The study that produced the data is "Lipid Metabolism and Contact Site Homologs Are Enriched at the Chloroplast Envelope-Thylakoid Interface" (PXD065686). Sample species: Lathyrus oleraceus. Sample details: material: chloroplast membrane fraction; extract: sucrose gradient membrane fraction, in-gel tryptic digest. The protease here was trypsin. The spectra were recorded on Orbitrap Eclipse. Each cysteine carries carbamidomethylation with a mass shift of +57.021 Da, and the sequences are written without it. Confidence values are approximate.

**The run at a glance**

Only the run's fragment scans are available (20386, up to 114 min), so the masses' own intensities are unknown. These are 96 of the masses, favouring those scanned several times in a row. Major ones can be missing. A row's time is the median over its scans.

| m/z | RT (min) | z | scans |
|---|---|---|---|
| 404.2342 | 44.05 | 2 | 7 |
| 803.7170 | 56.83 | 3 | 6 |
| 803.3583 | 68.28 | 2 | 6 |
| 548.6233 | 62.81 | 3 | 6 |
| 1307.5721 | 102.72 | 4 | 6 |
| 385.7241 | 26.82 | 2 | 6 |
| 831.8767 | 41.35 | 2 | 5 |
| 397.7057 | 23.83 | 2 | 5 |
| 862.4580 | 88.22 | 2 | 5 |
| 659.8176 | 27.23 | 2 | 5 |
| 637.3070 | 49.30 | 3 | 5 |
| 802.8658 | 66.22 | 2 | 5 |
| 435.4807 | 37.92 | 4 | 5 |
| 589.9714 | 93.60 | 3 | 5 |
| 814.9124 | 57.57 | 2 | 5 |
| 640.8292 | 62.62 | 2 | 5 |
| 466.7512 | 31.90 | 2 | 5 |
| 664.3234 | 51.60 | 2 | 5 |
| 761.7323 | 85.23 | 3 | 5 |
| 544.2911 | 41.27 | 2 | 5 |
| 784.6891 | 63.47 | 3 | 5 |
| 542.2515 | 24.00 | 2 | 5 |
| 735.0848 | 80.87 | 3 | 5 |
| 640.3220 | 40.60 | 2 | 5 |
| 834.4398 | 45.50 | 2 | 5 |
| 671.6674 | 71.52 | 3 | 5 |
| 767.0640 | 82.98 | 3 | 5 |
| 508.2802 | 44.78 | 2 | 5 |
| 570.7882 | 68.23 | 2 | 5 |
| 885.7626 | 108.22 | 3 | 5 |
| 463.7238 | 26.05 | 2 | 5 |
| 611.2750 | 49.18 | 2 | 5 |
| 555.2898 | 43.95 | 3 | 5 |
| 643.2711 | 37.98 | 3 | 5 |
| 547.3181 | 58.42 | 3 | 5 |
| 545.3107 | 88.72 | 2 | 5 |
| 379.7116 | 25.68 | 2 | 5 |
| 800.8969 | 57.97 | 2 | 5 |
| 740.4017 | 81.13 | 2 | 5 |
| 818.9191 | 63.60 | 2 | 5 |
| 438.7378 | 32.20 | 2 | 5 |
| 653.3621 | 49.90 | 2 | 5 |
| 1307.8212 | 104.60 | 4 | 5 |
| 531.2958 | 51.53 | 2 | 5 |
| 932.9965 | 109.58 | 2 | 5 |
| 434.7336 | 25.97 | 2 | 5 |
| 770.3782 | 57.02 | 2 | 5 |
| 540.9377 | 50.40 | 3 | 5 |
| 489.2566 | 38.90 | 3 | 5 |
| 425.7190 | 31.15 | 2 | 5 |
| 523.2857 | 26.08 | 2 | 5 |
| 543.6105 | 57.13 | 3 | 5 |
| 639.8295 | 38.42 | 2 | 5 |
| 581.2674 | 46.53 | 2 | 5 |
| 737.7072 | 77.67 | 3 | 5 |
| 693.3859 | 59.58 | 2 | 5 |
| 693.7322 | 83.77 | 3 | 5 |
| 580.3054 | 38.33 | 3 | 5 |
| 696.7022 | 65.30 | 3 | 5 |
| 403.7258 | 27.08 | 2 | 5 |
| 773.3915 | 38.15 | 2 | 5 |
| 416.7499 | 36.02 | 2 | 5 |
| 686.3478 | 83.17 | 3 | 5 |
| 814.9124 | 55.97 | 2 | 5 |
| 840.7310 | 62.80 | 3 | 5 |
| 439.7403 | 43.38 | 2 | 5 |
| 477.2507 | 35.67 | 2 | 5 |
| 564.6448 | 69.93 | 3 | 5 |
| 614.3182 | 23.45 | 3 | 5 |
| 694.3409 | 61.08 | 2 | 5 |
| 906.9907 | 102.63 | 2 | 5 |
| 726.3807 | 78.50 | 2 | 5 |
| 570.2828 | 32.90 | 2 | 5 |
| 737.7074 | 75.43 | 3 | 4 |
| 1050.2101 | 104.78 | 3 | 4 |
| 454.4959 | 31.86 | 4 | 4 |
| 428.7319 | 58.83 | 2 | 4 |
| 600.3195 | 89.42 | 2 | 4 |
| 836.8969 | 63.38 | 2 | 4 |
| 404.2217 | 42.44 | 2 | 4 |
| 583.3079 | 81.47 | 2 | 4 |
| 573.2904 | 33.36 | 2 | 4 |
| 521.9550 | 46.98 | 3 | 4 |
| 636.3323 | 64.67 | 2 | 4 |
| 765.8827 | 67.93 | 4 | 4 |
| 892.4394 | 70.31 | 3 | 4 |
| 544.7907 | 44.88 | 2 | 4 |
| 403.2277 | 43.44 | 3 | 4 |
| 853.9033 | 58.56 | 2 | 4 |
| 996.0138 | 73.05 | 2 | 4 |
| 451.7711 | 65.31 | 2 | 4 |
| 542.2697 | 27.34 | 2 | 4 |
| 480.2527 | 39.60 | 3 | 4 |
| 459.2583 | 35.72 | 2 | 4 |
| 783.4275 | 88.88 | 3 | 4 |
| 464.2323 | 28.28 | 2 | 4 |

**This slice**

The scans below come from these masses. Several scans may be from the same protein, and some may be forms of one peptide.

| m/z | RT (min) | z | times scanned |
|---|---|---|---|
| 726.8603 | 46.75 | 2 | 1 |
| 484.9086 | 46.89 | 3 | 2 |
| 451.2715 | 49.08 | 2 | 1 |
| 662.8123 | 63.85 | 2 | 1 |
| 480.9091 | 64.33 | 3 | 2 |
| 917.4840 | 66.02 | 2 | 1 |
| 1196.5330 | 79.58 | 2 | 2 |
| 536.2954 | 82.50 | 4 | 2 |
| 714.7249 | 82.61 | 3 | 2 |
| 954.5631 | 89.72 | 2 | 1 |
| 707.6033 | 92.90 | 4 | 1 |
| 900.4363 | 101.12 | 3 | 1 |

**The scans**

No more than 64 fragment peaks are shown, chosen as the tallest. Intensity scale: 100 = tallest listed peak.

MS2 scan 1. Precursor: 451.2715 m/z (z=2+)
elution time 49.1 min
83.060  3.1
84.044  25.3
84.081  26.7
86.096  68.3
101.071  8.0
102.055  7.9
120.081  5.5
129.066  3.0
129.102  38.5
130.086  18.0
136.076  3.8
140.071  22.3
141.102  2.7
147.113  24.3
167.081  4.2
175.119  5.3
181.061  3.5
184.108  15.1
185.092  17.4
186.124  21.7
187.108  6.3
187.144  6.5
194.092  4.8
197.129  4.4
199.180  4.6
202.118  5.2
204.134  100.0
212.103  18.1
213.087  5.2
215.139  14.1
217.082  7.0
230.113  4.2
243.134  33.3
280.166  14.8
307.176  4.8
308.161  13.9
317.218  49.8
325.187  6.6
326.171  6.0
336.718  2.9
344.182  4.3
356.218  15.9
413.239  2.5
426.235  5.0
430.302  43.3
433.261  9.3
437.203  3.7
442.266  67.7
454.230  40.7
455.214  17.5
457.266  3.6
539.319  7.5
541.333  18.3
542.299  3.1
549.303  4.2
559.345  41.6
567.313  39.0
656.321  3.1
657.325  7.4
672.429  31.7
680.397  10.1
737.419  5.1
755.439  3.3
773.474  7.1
Peak identities: 147.113 (y1), 204.134 (y2), 317.218 (y3), 430.302 (y4), 559.345 (y5), 672.429 (y6), 336.718 (y6^2), 773.474 (y7), 230.113 (b2), 129.102 (y1-H2O), 130.086 (y1-NH3), 186.124 (y2-H2O), 187.108 (y2-NH3), 541.333 (y5-H2O), 212.103 (b2-H2O), 213.087 (b2-NH3), 325.187 (b3-H2O), 326.171 (b3-NH3), 454.230 (b4-H2O), 455.214 (b4-NH3), 567.313 (b5-H2O), 680.397 (b6-H2O), 737.419 (b7-H2O), 101.071 (a1), 202.118 (a2), 442.266 (p-H2O^2), 187.144 (internal TL-CO), 197.129 (internal TL-H2O), 215.139 (internal TL), 243.134 (internal LE), 344.182 (internal TLE), 356.218 (internal LEL), 413.239 (internal ELLG), 457.266 (internal TLEL), 84.044 (imm. E-H2O), 84.081 (imm. K-NH3), 86.096 (imm. L/I), 102.055 (imm. E)
Likeliest peptide: QTLELLGK - 99%
Source protein: Clp R domain-containing protein (KIW84_013161, A0A9D5BJT6)

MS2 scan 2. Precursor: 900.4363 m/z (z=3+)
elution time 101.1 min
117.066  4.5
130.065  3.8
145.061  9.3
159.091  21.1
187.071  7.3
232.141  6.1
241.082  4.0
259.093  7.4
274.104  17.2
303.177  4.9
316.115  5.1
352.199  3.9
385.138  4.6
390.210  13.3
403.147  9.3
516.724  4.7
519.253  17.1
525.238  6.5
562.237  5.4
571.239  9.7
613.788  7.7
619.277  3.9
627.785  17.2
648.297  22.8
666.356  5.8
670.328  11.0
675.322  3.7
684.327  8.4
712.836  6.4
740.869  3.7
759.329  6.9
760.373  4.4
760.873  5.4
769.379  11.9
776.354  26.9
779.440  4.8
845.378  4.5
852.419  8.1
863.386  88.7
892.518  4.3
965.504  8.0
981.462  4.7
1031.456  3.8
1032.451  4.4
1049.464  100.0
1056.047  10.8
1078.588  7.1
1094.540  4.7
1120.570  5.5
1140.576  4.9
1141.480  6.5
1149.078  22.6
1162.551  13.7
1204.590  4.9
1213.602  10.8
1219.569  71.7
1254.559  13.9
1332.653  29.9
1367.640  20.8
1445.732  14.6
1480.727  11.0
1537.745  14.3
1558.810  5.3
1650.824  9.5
Peak identities: 232.141 (y2), 303.177 (y3), 390.210 (y4), 519.253 (y5), 648.297 (y6), 776.354 (y7), 863.386 (y8), 1049.464 (y9), 525.238 (y9^2), 1162.551 (y10), 1219.569 (y11), 1332.653 (y12), 1445.732 (y13), 1558.810 (y14), 1056.047 (y19^2), 1120.570 (y20^2), 1149.078 (y21^2), 1213.602 (y22^2), 852.419 (y23^3), 145.061 (b2), 274.104 (b3), 403.147 (b4), 1141.480 (b11), 571.239 (b11^2), 1254.559 (b12), 627.785 (b12^2), 1367.640 (b13), 684.327 (b13^2), 1480.727 (b14), 740.869 (b14^2), 1537.745 (b15), 769.379 (b15^2), 1650.824 (b16), 759.329 (y7-NH3), 845.378 (y8-H2O), 1031.456 (y9-H2O), 516.724 (y9-NH3^2), 1140.576 (y21-NH3^2), 1204.590 (y22-H2O^2), 385.138 (b4-H2O), 562.237 (b11-H2O^2), 619.277 (b12-NH3^2), 675.322 (b13-H2O^2), 760.373 (b15-H2O^2), 117.066 (a2), 187.071 (internal GE), 241.082 (internal EE-H2O), 259.093 (internal EE), 316.115 (internal GEE), 352.199 (internal THL), 159.091 (imm. W), 760.873 (b15-H2O^2 13C), 1032.451 (y9-H2O 13C)
Likeliest peptide: SGEEGETNVTHLLIGIWSQEESAGR - 99%
Source protein: Clp R domain-containing protein (KIW84_013161, A0A9D5BJT6)

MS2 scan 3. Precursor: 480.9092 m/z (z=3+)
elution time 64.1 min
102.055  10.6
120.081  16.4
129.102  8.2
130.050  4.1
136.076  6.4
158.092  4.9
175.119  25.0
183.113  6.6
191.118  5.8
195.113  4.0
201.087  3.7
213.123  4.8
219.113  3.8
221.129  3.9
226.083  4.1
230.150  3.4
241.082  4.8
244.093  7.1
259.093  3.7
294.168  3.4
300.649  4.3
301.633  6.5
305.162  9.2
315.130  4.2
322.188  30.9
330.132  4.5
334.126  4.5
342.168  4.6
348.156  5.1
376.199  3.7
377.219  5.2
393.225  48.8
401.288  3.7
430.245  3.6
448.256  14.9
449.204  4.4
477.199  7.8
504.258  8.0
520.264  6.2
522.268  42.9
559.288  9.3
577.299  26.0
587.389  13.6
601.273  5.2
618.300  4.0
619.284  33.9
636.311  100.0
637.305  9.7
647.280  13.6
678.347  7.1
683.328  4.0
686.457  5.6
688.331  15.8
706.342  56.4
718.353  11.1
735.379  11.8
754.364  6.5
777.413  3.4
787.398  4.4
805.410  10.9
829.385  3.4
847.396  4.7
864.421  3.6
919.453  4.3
Peak identities: 175.119 (y1), 322.188 (y2), 393.225 (y3), 522.268 (y4), 636.311 (y5), 735.379 (y6), 864.421 (y7), 230.150 (b2), 377.219 (b3), 448.256 (b4), 577.299 (b5), 706.342 (b6), 805.410 (b7), 919.453 (b8), 158.092 (y1-NH3), 305.162 (y2-NH3), 376.199 (y3-NH3), 504.258 (y4-H2O), 618.300 (y5-H2O), 619.284 (y5-NH3), 718.353 (y6-NH3), 847.396 (y7-NH3), 213.123 (b2-NH3), 430.245 (b4-H2O), 559.288 (b5-H2O), 688.331 (b6-H2O), 787.398 (b7-H2O), 678.347 (a6), 777.413 (a7), 191.118 (internal FA-CO), 201.087 (internal AE), 219.113 (internal FA), 226.083 (internal NE-H2O), 241.082 (internal EE-H2O), 244.093 (internal NE), 259.093 (internal EE), 315.130 (internal NEA), 330.132 (internal AEE), 348.156 (internal FAE), 449.204 (internal TFAE), 477.199 (internal FAEE), 102.055 (imm. E), 120.081 (imm. F)
Likeliest peptide: KTFAEEVNEAFR - 99%
Source protein: Glyceraldehyde-3-phosphate dehydrogenase A, chloroplastic (GAPA, P12858)
Apparently also in the isolation window: RHPEYAVSVLLR (3+, m/z 480.61): 294.168 (b2), 401.288 (y3), 520.264 (b4), 587.389 (y5), 683.328 (b5), 686.457 (y6), 754.364 (b6)

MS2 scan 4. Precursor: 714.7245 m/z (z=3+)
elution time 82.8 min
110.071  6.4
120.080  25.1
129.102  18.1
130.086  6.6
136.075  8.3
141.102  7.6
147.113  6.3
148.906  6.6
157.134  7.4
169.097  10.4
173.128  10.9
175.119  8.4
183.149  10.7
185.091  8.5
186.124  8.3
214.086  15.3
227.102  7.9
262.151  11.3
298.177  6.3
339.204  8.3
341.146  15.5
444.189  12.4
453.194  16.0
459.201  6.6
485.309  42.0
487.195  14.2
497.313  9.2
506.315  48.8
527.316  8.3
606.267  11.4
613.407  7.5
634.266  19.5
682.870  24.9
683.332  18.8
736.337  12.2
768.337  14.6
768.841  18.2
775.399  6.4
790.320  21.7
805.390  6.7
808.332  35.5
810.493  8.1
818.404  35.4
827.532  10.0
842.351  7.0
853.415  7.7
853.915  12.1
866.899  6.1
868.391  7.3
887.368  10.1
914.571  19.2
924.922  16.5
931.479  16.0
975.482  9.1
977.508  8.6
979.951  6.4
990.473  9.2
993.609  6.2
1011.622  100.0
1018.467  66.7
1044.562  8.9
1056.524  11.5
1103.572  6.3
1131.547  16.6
Peak identities: 147.113 (y1), 485.309 (y4), 613.407 (y5), 827.532 (y7), 914.571 (y8), 1011.622 (y9), 506.315 (y9^2), 487.195 (b4), 634.266 (b5), 808.332 (b7), 453.194 (b8^2), 1018.467 (b9), 1131.547 (b10), 129.102 (y1-H2O), 130.086 (y1-NH3), 993.609 (y9-H2O), 497.313 (y9-H2O^2), 790.320 (b7-H2O), 887.368 (b8-H2O), 444.189 (b8-H2O^2), 459.201 (a4), 606.267 (a5), 990.473 (a9), 185.091 (internal SP), 298.177 (internal SPI), 339.204 (internal PLQ), 527.316 (internal PSLTK), 110.071 (imm. H), 120.080 (imm. F)
Likeliest peptide: SDFHFSSPIIPSLTKPLQK - 99%
Source protein: Clp R domain-containing protein (KIW84_013161, A0A9D5BJT6)

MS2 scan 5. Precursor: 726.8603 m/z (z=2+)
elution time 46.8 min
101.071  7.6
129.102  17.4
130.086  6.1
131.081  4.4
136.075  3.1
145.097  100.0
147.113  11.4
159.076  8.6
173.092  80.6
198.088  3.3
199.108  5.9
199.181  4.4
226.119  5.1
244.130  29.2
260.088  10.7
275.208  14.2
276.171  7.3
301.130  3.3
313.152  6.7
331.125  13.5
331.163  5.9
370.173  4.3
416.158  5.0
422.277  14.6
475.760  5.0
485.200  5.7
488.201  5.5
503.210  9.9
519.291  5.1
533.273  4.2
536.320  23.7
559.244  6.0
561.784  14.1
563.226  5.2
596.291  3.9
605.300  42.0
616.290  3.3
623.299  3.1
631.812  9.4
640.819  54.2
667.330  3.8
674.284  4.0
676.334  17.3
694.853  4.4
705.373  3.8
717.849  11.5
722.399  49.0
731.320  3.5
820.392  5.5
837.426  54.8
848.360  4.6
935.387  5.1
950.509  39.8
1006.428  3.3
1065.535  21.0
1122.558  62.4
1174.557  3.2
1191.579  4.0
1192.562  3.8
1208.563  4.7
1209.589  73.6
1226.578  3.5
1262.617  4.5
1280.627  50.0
Peak identities: 147.113 (y1), 275.208 (y2), 422.277 (y3), 536.320 (y4), 722.399 (y5), 837.426 (y6), 950.509 (y7), 475.760 (y7^2), 1065.535 (y8), 533.273 (y8^2), 1122.558 (y9), 561.784 (y9^2), 1209.589 (y10), 605.300 (y10^2), 1280.627 (y11), 640.819 (y11^2), 676.334 (y12^2), 173.092 (b2), 244.130 (b3), 331.163 (b4), 503.210 (b6), 616.290 (b7), 731.320 (b8), 129.102 (y1-H2O), 130.086 (y1-NH3), 519.291 (y4-NH3), 705.373 (y5-NH3), 820.392 (y6-NH3), 1191.579 (y10-H2O), 1192.562 (y10-NH3), 596.291 (y10-H2O^2), 1262.617 (y11-H2O), 631.812 (y11-H2O^2), 667.330 (y12-H2O^2), 226.119 (b3-H2O), 313.152 (b4-H2O), 370.173 (b5-H2O), 485.200 (b6-H2O), 145.097 (a2), 717.849 (p-H2O^2), 131.081 (internal AS-CO), 159.076 (internal AS), 260.088 (internal SGD), 276.171 (internal FK), 301.130 (internal WN), 331.125 (internal ASGD), 416.158 (internal DWN), 563.226 (internal DWNF)
Likeliest peptide: TAASGDIDWNFKK - 99%
Source protein: Clp R domain-containing protein (KIW84_013161, A0A9D5BJT6)

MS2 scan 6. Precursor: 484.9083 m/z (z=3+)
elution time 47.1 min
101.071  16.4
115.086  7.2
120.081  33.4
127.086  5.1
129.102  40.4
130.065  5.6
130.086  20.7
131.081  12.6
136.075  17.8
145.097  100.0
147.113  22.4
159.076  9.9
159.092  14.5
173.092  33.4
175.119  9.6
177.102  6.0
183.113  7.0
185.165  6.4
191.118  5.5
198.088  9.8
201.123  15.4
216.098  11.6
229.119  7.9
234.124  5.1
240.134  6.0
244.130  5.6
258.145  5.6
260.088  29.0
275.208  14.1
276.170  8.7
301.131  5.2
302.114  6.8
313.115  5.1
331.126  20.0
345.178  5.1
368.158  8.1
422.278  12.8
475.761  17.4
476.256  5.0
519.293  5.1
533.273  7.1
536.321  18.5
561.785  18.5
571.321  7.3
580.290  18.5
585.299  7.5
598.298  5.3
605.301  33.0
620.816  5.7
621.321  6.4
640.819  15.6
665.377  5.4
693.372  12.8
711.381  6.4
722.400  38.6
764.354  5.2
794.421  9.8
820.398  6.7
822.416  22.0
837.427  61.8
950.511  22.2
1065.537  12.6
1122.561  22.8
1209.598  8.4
Same neutral mass as scan 5, at another charge and at about the same time. Recurring here: scan 5's y7^2, y8, y8^2, y9, y9^2, y10, y10^2 and y11^2.
Peak identities: 147.113 (y1), 275.208 (y2), 422.278 (y3), 536.321 (y4), 722.400 (y5), 837.427 (y6), 950.511 (y7), 475.761 (y7^2), 1065.537 (y8), 533.273 (y8^2), 1122.561 (y9), 561.785 (y9^2), 1209.598 (y10), 605.301 (y10^2), 640.819 (y11^2), 173.092 (b2), 244.130 (b3), 129.102 (y1-H2O), 130.086 (y1-NH3), 519.293 (y4-NH3), 820.398 (y6-NH3), 145.097 (a2), 131.081 (internal AS-CO), 159.076 (internal AS), 198.088 (internal ASG-H2O), 201.123 (internal DI-CO), 216.098 (internal ASG), 229.119 (internal DI), 260.088 (internal SGD), 276.170 (internal FK), 301.131 (internal WN), 302.114 (internal DW), 331.126 (internal ASGD), 120.081 (imm. F), 159.092 (imm. W)
Likeliest peptide: TAASGDIDWNFKK - 99%
Source protein: Clp R domain-containing protein (KIW84_013161, A0A9D5BJT6)

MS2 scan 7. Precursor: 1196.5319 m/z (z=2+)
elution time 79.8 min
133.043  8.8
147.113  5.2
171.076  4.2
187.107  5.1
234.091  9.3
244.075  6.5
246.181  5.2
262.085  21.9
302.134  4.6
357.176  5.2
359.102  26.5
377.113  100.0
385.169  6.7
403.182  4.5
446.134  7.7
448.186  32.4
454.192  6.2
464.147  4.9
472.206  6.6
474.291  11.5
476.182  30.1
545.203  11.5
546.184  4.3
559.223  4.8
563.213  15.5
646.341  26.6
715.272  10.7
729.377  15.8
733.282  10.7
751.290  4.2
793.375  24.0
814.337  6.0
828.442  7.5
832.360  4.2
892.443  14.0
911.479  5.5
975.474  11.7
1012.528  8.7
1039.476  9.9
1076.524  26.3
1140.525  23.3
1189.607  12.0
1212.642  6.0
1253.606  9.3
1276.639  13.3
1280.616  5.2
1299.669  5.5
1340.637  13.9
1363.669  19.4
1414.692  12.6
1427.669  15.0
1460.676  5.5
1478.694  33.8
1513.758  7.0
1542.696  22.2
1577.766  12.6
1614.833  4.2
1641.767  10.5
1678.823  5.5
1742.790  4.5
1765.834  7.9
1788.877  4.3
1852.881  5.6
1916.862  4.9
Peak identities: 147.113 (y1), 246.181 (y2), 474.291 (y4), 646.341 (y6), 793.375 (y7), 892.443 (y8), 1039.476 (y9), 1140.525 (y10), 1253.606 (y11), 1340.637 (y12), 1427.669 (y13), 1542.696 (y14), 1641.767 (y15), 1916.862 (y18), 262.085 (b2), 377.113 (b3), 476.182 (b4), 563.213 (b5), 751.290 (b7), 729.377 (y7-CH4SO), 828.442 (y8-CH4SO), 975.474 (y9-CH4SO), 1076.524 (y10-CH4SO), 1189.607 (y11-CH4SO), 1276.639 (y12-CH4SO), 1363.669 (y13-CH4SO), 1478.694 (y14-CH4SO), 1577.766 (y15-CH4SO), 1678.823 (y16-CH4SO), 1852.881 (y18-CH4SO), 244.075 (b2-H2O), 359.102 (b3-H2O), 545.203 (b5-H2O), 733.282 (b7-H2O), 133.043 (a1), 234.091 (a2), 448.186 (a4), 187.107 (internal VS), 302.134 (internal DVS), 403.182 (internal TDVS)
Likeliest peptide: CTDVSSTVDSSLTM(ox)VM(ox)GDDLVK - 99%
Source protein: Glyceraldehyde-3-phosphate dehydrogenase A, chloroplastic (GAPA, P12858)

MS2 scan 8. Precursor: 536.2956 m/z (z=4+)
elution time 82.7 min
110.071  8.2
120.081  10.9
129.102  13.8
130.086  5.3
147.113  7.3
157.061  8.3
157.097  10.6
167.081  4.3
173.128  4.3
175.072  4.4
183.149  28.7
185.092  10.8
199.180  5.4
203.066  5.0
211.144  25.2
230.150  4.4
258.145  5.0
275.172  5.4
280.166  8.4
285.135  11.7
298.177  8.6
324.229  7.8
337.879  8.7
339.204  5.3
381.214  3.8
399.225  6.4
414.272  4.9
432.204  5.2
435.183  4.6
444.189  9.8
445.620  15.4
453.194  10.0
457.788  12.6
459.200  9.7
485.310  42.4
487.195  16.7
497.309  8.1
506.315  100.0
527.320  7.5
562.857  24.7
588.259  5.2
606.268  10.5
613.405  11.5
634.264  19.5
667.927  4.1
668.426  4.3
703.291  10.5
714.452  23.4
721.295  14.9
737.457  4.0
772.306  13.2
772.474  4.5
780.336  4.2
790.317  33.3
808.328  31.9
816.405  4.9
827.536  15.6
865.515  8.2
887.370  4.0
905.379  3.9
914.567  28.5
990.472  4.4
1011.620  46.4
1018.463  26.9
The same neutral mass as scan 4, in a different charge state and at about the same time. The peaks in common include that scan's b9, y1, y4, y5, y7, y8, y9 and y9^2.
Peak identities: 147.113 (y1), 275.172 (y2), 485.310 (y4), 613.405 (y5), 714.452 (y6), 827.536 (y7), 414.272 (y7^2), 914.567 (y8), 457.788 (y8^2), 1011.620 (y9), 506.315 (y9^2), 337.879 (y9^3), 562.857 (y10^2), 667.927 (y12^2), 445.620 (y12^3), 203.066 (b2), 487.195 (b4), 634.264 (b5), 721.295 (b6), 808.328 (b7), 905.379 (b8), 453.194 (b8^2), 1018.463 (b9), 129.102 (y1-H2O), 130.086 (y1-NH3), 258.145 (y2-NH3), 497.309 (y9-H2O^2), 703.291 (b6-H2O), 790.317 (b7-H2O), 887.370 (b8-H2O), 444.189 (b8-H2O^2), 175.072 (a2), 459.200 (a4), 606.268 (a5), 780.336 (a7), 990.472 (a9), 157.097 (internal SP-CO), 167.081 (internal SP-H2O), 183.149 (internal PI-CO), 185.092 (internal SP), 211.144 (internal PI), 230.150 (internal TK), 280.166 (internal SPI-H2O), 285.135 (internal FH), 298.177 (internal SPI), 324.229 (internal PII), 339.204 (internal PLQ), 399.225 (internal PSLT), 432.204 (internal FHF), 527.320 (internal PSLTK), 110.071 (imm. H), 120.081 (imm. F), 668.426 (y12^2 13C)
Likeliest peptide: SDFHFSSPIIPSLTKPLQK - 99%
Source protein: Clp R domain-containing protein (KIW84_013161, A0A9D5BJT6)

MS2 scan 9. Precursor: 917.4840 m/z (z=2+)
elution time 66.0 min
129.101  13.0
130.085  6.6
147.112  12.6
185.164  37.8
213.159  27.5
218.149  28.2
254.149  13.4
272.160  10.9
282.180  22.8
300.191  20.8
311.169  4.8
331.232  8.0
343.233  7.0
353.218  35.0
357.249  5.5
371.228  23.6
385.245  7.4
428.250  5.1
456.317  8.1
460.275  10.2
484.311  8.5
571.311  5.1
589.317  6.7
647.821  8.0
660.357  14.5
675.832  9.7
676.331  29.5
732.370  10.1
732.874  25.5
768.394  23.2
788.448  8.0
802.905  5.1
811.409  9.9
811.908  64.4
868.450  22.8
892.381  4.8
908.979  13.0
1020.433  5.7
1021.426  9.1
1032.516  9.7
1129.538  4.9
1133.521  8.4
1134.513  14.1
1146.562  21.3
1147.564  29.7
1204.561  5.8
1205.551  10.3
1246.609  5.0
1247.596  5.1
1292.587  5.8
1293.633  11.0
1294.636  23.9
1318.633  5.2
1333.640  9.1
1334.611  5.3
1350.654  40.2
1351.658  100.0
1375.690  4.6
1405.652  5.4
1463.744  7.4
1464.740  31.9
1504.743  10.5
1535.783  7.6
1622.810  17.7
Peak identities: 147.112 (y1), 218.149 (y2), 331.232 (y3), 460.275 (y4), 589.317 (y5), 660.357 (y6), 788.448 (y7), 1032.516 (y9), 1146.562 (y10), 1293.633 (y11), 1350.654 (y12), 675.832 (y12^2), 1463.744 (y13), 732.370 (y13^2), 811.409 (y15^2), 213.159 (b2), 300.191 (b3), 371.228 (b4), 484.311 (b5), 129.101 (y1-H2O), 130.085 (y1-NH3), 571.311 (y5-H2O), 1129.538 (y10-NH3), 1333.640 (y12-NH3), 282.180 (b3-H2O), 353.218 (b4-H2O), 185.164 (a2), 343.233 (a4), 456.317 (a5), 908.979 (p-NH3^2), 254.149 (internal LSA-H2O), 272.160 (internal LSA), 385.245 (internal LSAL), 1147.564 (y10 13C)
Likeliest peptide: VLSALGFNDEKAEEIAK - 99%
Source protein: Clp R domain-containing protein (KIW84_013161, A0A9D5BJT6)

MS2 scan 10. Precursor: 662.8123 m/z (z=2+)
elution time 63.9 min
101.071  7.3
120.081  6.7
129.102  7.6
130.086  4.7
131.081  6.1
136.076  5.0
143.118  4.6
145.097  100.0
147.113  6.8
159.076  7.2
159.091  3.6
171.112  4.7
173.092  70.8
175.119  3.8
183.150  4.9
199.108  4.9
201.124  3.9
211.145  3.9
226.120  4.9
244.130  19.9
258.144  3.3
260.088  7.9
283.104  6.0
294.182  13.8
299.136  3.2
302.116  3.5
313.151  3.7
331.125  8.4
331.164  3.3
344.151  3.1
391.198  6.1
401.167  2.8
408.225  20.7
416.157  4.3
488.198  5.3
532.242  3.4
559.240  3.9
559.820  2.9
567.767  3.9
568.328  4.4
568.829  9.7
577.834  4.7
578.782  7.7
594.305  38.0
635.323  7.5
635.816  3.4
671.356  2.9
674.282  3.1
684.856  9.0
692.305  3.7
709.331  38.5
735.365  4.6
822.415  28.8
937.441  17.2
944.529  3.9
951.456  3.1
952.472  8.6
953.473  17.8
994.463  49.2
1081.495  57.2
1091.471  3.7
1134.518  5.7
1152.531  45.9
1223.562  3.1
Relative to scan 6, the neutral mass is about 128.09 Da lighter. Recurring here: that scan's b2, b3 and y1. Shifted by that mass: scan 6's y3 to 294.182 (y2 here), y4 to 408.225 (y3 here), y5 to 594.305 (y4 here), y6 to 709.331 (y5 here), y7 to 822.415 (y6 here).
Peak identities: 147.113 (y1), 294.182 (y2), 408.225 (y3), 594.305 (y4), 709.331 (y5), 822.415 (y6), 937.441 (y7), 994.463 (y8), 1081.495 (y9), 1152.531 (y10), 1223.562 (y11), 173.092 (b2), 244.130 (b3), 331.164 (b4), 129.102 (y1-H2O), 130.086 (y1-NH3), 391.198 (y3-NH3), 692.305 (y5-NH3), 532.242 (y9-H2O^2), 1134.518 (y10-H2O), 567.767 (y10-H2O^2), 226.120 (b3-H2O), 313.151 (b4-H2O), 145.097 (a2), 131.081 (internal AS-CO), 159.076 (internal AS), 260.088 (internal SGD), 302.116 (internal DW), 331.125 (internal ASGD), 401.167 (internal GDID), 416.157 (internal DWN), 120.081 (imm. F), 159.091 (imm. W)
Likeliest peptide: TAASGDIDWNFK - 99%
Source protein: Clp R domain-containing protein (KIW84_013161, A0A9D5BJT6)

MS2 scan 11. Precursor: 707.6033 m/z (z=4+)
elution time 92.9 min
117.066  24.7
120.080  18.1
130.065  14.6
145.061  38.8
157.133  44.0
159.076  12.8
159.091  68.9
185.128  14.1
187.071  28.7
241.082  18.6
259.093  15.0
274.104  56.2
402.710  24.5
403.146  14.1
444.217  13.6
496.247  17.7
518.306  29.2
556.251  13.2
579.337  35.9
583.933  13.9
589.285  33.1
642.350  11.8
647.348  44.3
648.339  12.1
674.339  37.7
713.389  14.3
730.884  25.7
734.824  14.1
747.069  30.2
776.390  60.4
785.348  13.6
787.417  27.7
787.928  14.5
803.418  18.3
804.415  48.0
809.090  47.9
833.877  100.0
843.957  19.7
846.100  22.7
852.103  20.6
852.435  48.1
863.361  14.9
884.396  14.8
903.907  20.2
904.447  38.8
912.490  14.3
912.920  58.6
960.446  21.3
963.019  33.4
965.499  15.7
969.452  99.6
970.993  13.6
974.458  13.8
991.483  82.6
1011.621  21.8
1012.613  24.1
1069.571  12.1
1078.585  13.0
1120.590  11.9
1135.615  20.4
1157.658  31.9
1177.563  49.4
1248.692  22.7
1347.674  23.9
Relative to scan 2, this peptide measures about 128.10 Da heavier. Recurring here: scan 2's b2, b3 and b4. Moved by the same mass: scan 2's y4 to 518.306 (y5 here), y5 to 647.348 (y6 here), y6 to 776.390 (y7 here), y7 to 904.447 (y8 here), y8 to 991.483 (y9 here).
Peak identities: 518.306 (y5), 647.348 (y6), 776.390 (y7), 904.447 (y8), 991.483 (y9), 496.247 (y9^2), 1177.563 (y10), 589.285 (y10^2), 1347.674 (y12), 674.339 (y12^2), 730.884 (y13^2), 787.417 (y14^2), 843.957 (y15^2), 912.490 (y16^2), 963.019 (y17^2), 642.350 (y17^3), 1069.571 (y19^2), 713.389 (y19^3), 747.069 (y20^3), 809.090 (y22^3), 852.103 (y23^3), 145.061 (b2), 274.104 (b3), 403.146 (b4), 444.217 (y8-NH3^2), 974.458 (y9-NH3), 117.066 (a2), 159.076 (internal SA), 187.071 (internal GE), 241.082 (internal EE-H2O), 259.093 (internal EE), 159.091 (imm. W), 852.435 (y23^3 13C)
Likeliest peptide: SGEEGETNVTHLLIGIWSQEESAGRK - 99%
Source protein: Clp R domain-containing protein (KIW84_013161, A0A9D5BJT6)

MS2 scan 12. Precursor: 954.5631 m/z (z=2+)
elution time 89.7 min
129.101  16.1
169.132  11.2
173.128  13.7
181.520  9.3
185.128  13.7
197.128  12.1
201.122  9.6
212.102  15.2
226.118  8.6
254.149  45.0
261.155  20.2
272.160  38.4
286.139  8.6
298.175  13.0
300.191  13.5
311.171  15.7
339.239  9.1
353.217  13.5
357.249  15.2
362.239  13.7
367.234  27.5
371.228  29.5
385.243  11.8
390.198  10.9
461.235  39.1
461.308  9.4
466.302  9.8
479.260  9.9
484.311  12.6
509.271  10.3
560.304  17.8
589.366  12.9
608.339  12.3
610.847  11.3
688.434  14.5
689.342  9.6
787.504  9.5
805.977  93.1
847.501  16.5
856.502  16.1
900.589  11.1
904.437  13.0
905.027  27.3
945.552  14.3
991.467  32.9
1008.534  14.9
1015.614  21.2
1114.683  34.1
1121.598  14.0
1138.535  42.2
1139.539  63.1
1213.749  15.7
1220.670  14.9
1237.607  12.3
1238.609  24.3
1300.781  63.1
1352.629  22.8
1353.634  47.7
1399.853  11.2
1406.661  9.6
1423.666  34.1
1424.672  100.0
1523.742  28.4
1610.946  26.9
Peak identities: 362.239 (y3), 461.308 (y4), 589.366 (y5), 688.434 (y6), 787.504 (y7), 900.589 (y8), 1015.614 (y9), 1114.683 (y10), 1213.749 (y11), 1300.781 (y12), 1399.853 (y13), 1610.946 (y15), 805.977 (y15^2), 856.502 (y16^2), 905.027 (y17^2), 197.128 (b2), 298.175 (b3), 509.271 (b5), 608.339 (b6), 1008.534 (b10), 129.101 (y1-H2O), 847.501 (y16-H2O^2), 169.132 (a2), 945.552 (p-H2O^2), 311.171 (internal PNV)
Likeliest peptide: VPTPNVSVVDLVVQVSKK - 99%
Source protein: Glyceraldehyde-3-phosphate dehydrogenase A, chloroplastic (GAPA, P12858)
Apparently also in the isolation window: IASLVADVFSNTEVAENK (2+, m/z 953.99): 185.128 (b2), 261.155 (y2), 272.160 (b3), 385.243 (b4), 390.198 (y3), 461.235 (y4), 484.311 (b5), 560.304 (y5), 689.342 (y6), 904.437 (y8), 991.467 (y9), 1138.535 (y10), 1237.607 (y11), 1352.629 (y12), 1423.666 (y13)

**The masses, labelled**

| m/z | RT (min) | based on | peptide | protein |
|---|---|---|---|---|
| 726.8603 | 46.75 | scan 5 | TAASGDIDWNFKK | Clp R domain-containing protein (A0A9D5BJT6) |
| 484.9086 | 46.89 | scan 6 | TAASGDIDWNFKK | Clp R domain-containing protein (A0A9D5BJT6) |
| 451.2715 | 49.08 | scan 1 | QTLELLGK | Clp R domain-containing protein (A0A9D5BJT6) |
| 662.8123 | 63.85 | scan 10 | TAASGDIDWNFK | Clp R domain-containing protein (A0A9D5BJT6) |
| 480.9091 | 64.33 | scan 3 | KTFAEEVNEAFR | GAPA |
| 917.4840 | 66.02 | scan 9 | VLSALGFNDEKAEEIAK | Clp R domain-containing protein (A0A9D5BJT6) |
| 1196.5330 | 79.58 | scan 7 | CTDVSSTVDSSLTM(ox)VM(ox)GDDLVK | GAPA |
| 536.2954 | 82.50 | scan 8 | SDFHFSSPIIPSLTKPLQK | Clp R domain-containing protein (A0A9D5BJT6) |
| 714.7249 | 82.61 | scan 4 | SDFHFSSPIIPSLTKPLQK | Clp R domain-containing protein (A0A9D5BJT6) |
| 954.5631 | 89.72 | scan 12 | VPTPNVSVVDLVVQVSKK | GAPA |
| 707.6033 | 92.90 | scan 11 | SGEEGETNVTHLLIGIWSQEESAGRK | Clp R domain-containing protein (A0A9D5BJT6) |
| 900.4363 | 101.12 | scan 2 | SGEEGETNVTHLLIGIWSQEESAGR | Clp R domain-containing protein (A0A9D5BJT6) |

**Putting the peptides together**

- Scans 1, 2, 4, 5, 6, 8, 9, 10 and 11: 7 peptides of Clp R domain-containing protein (KIW84_013161, A0A9D5BJT6). These scans cover residues 154-180 and 192-247 of its 249 residues.
- Scans 3, 7 and 12: 3 peptides of Glyceraldehyde-3-phosphate dehydrogenase A, chloroplastic (GAPA, P12858). These scans cover residues 304-332 and 357-378 of its 405 residues.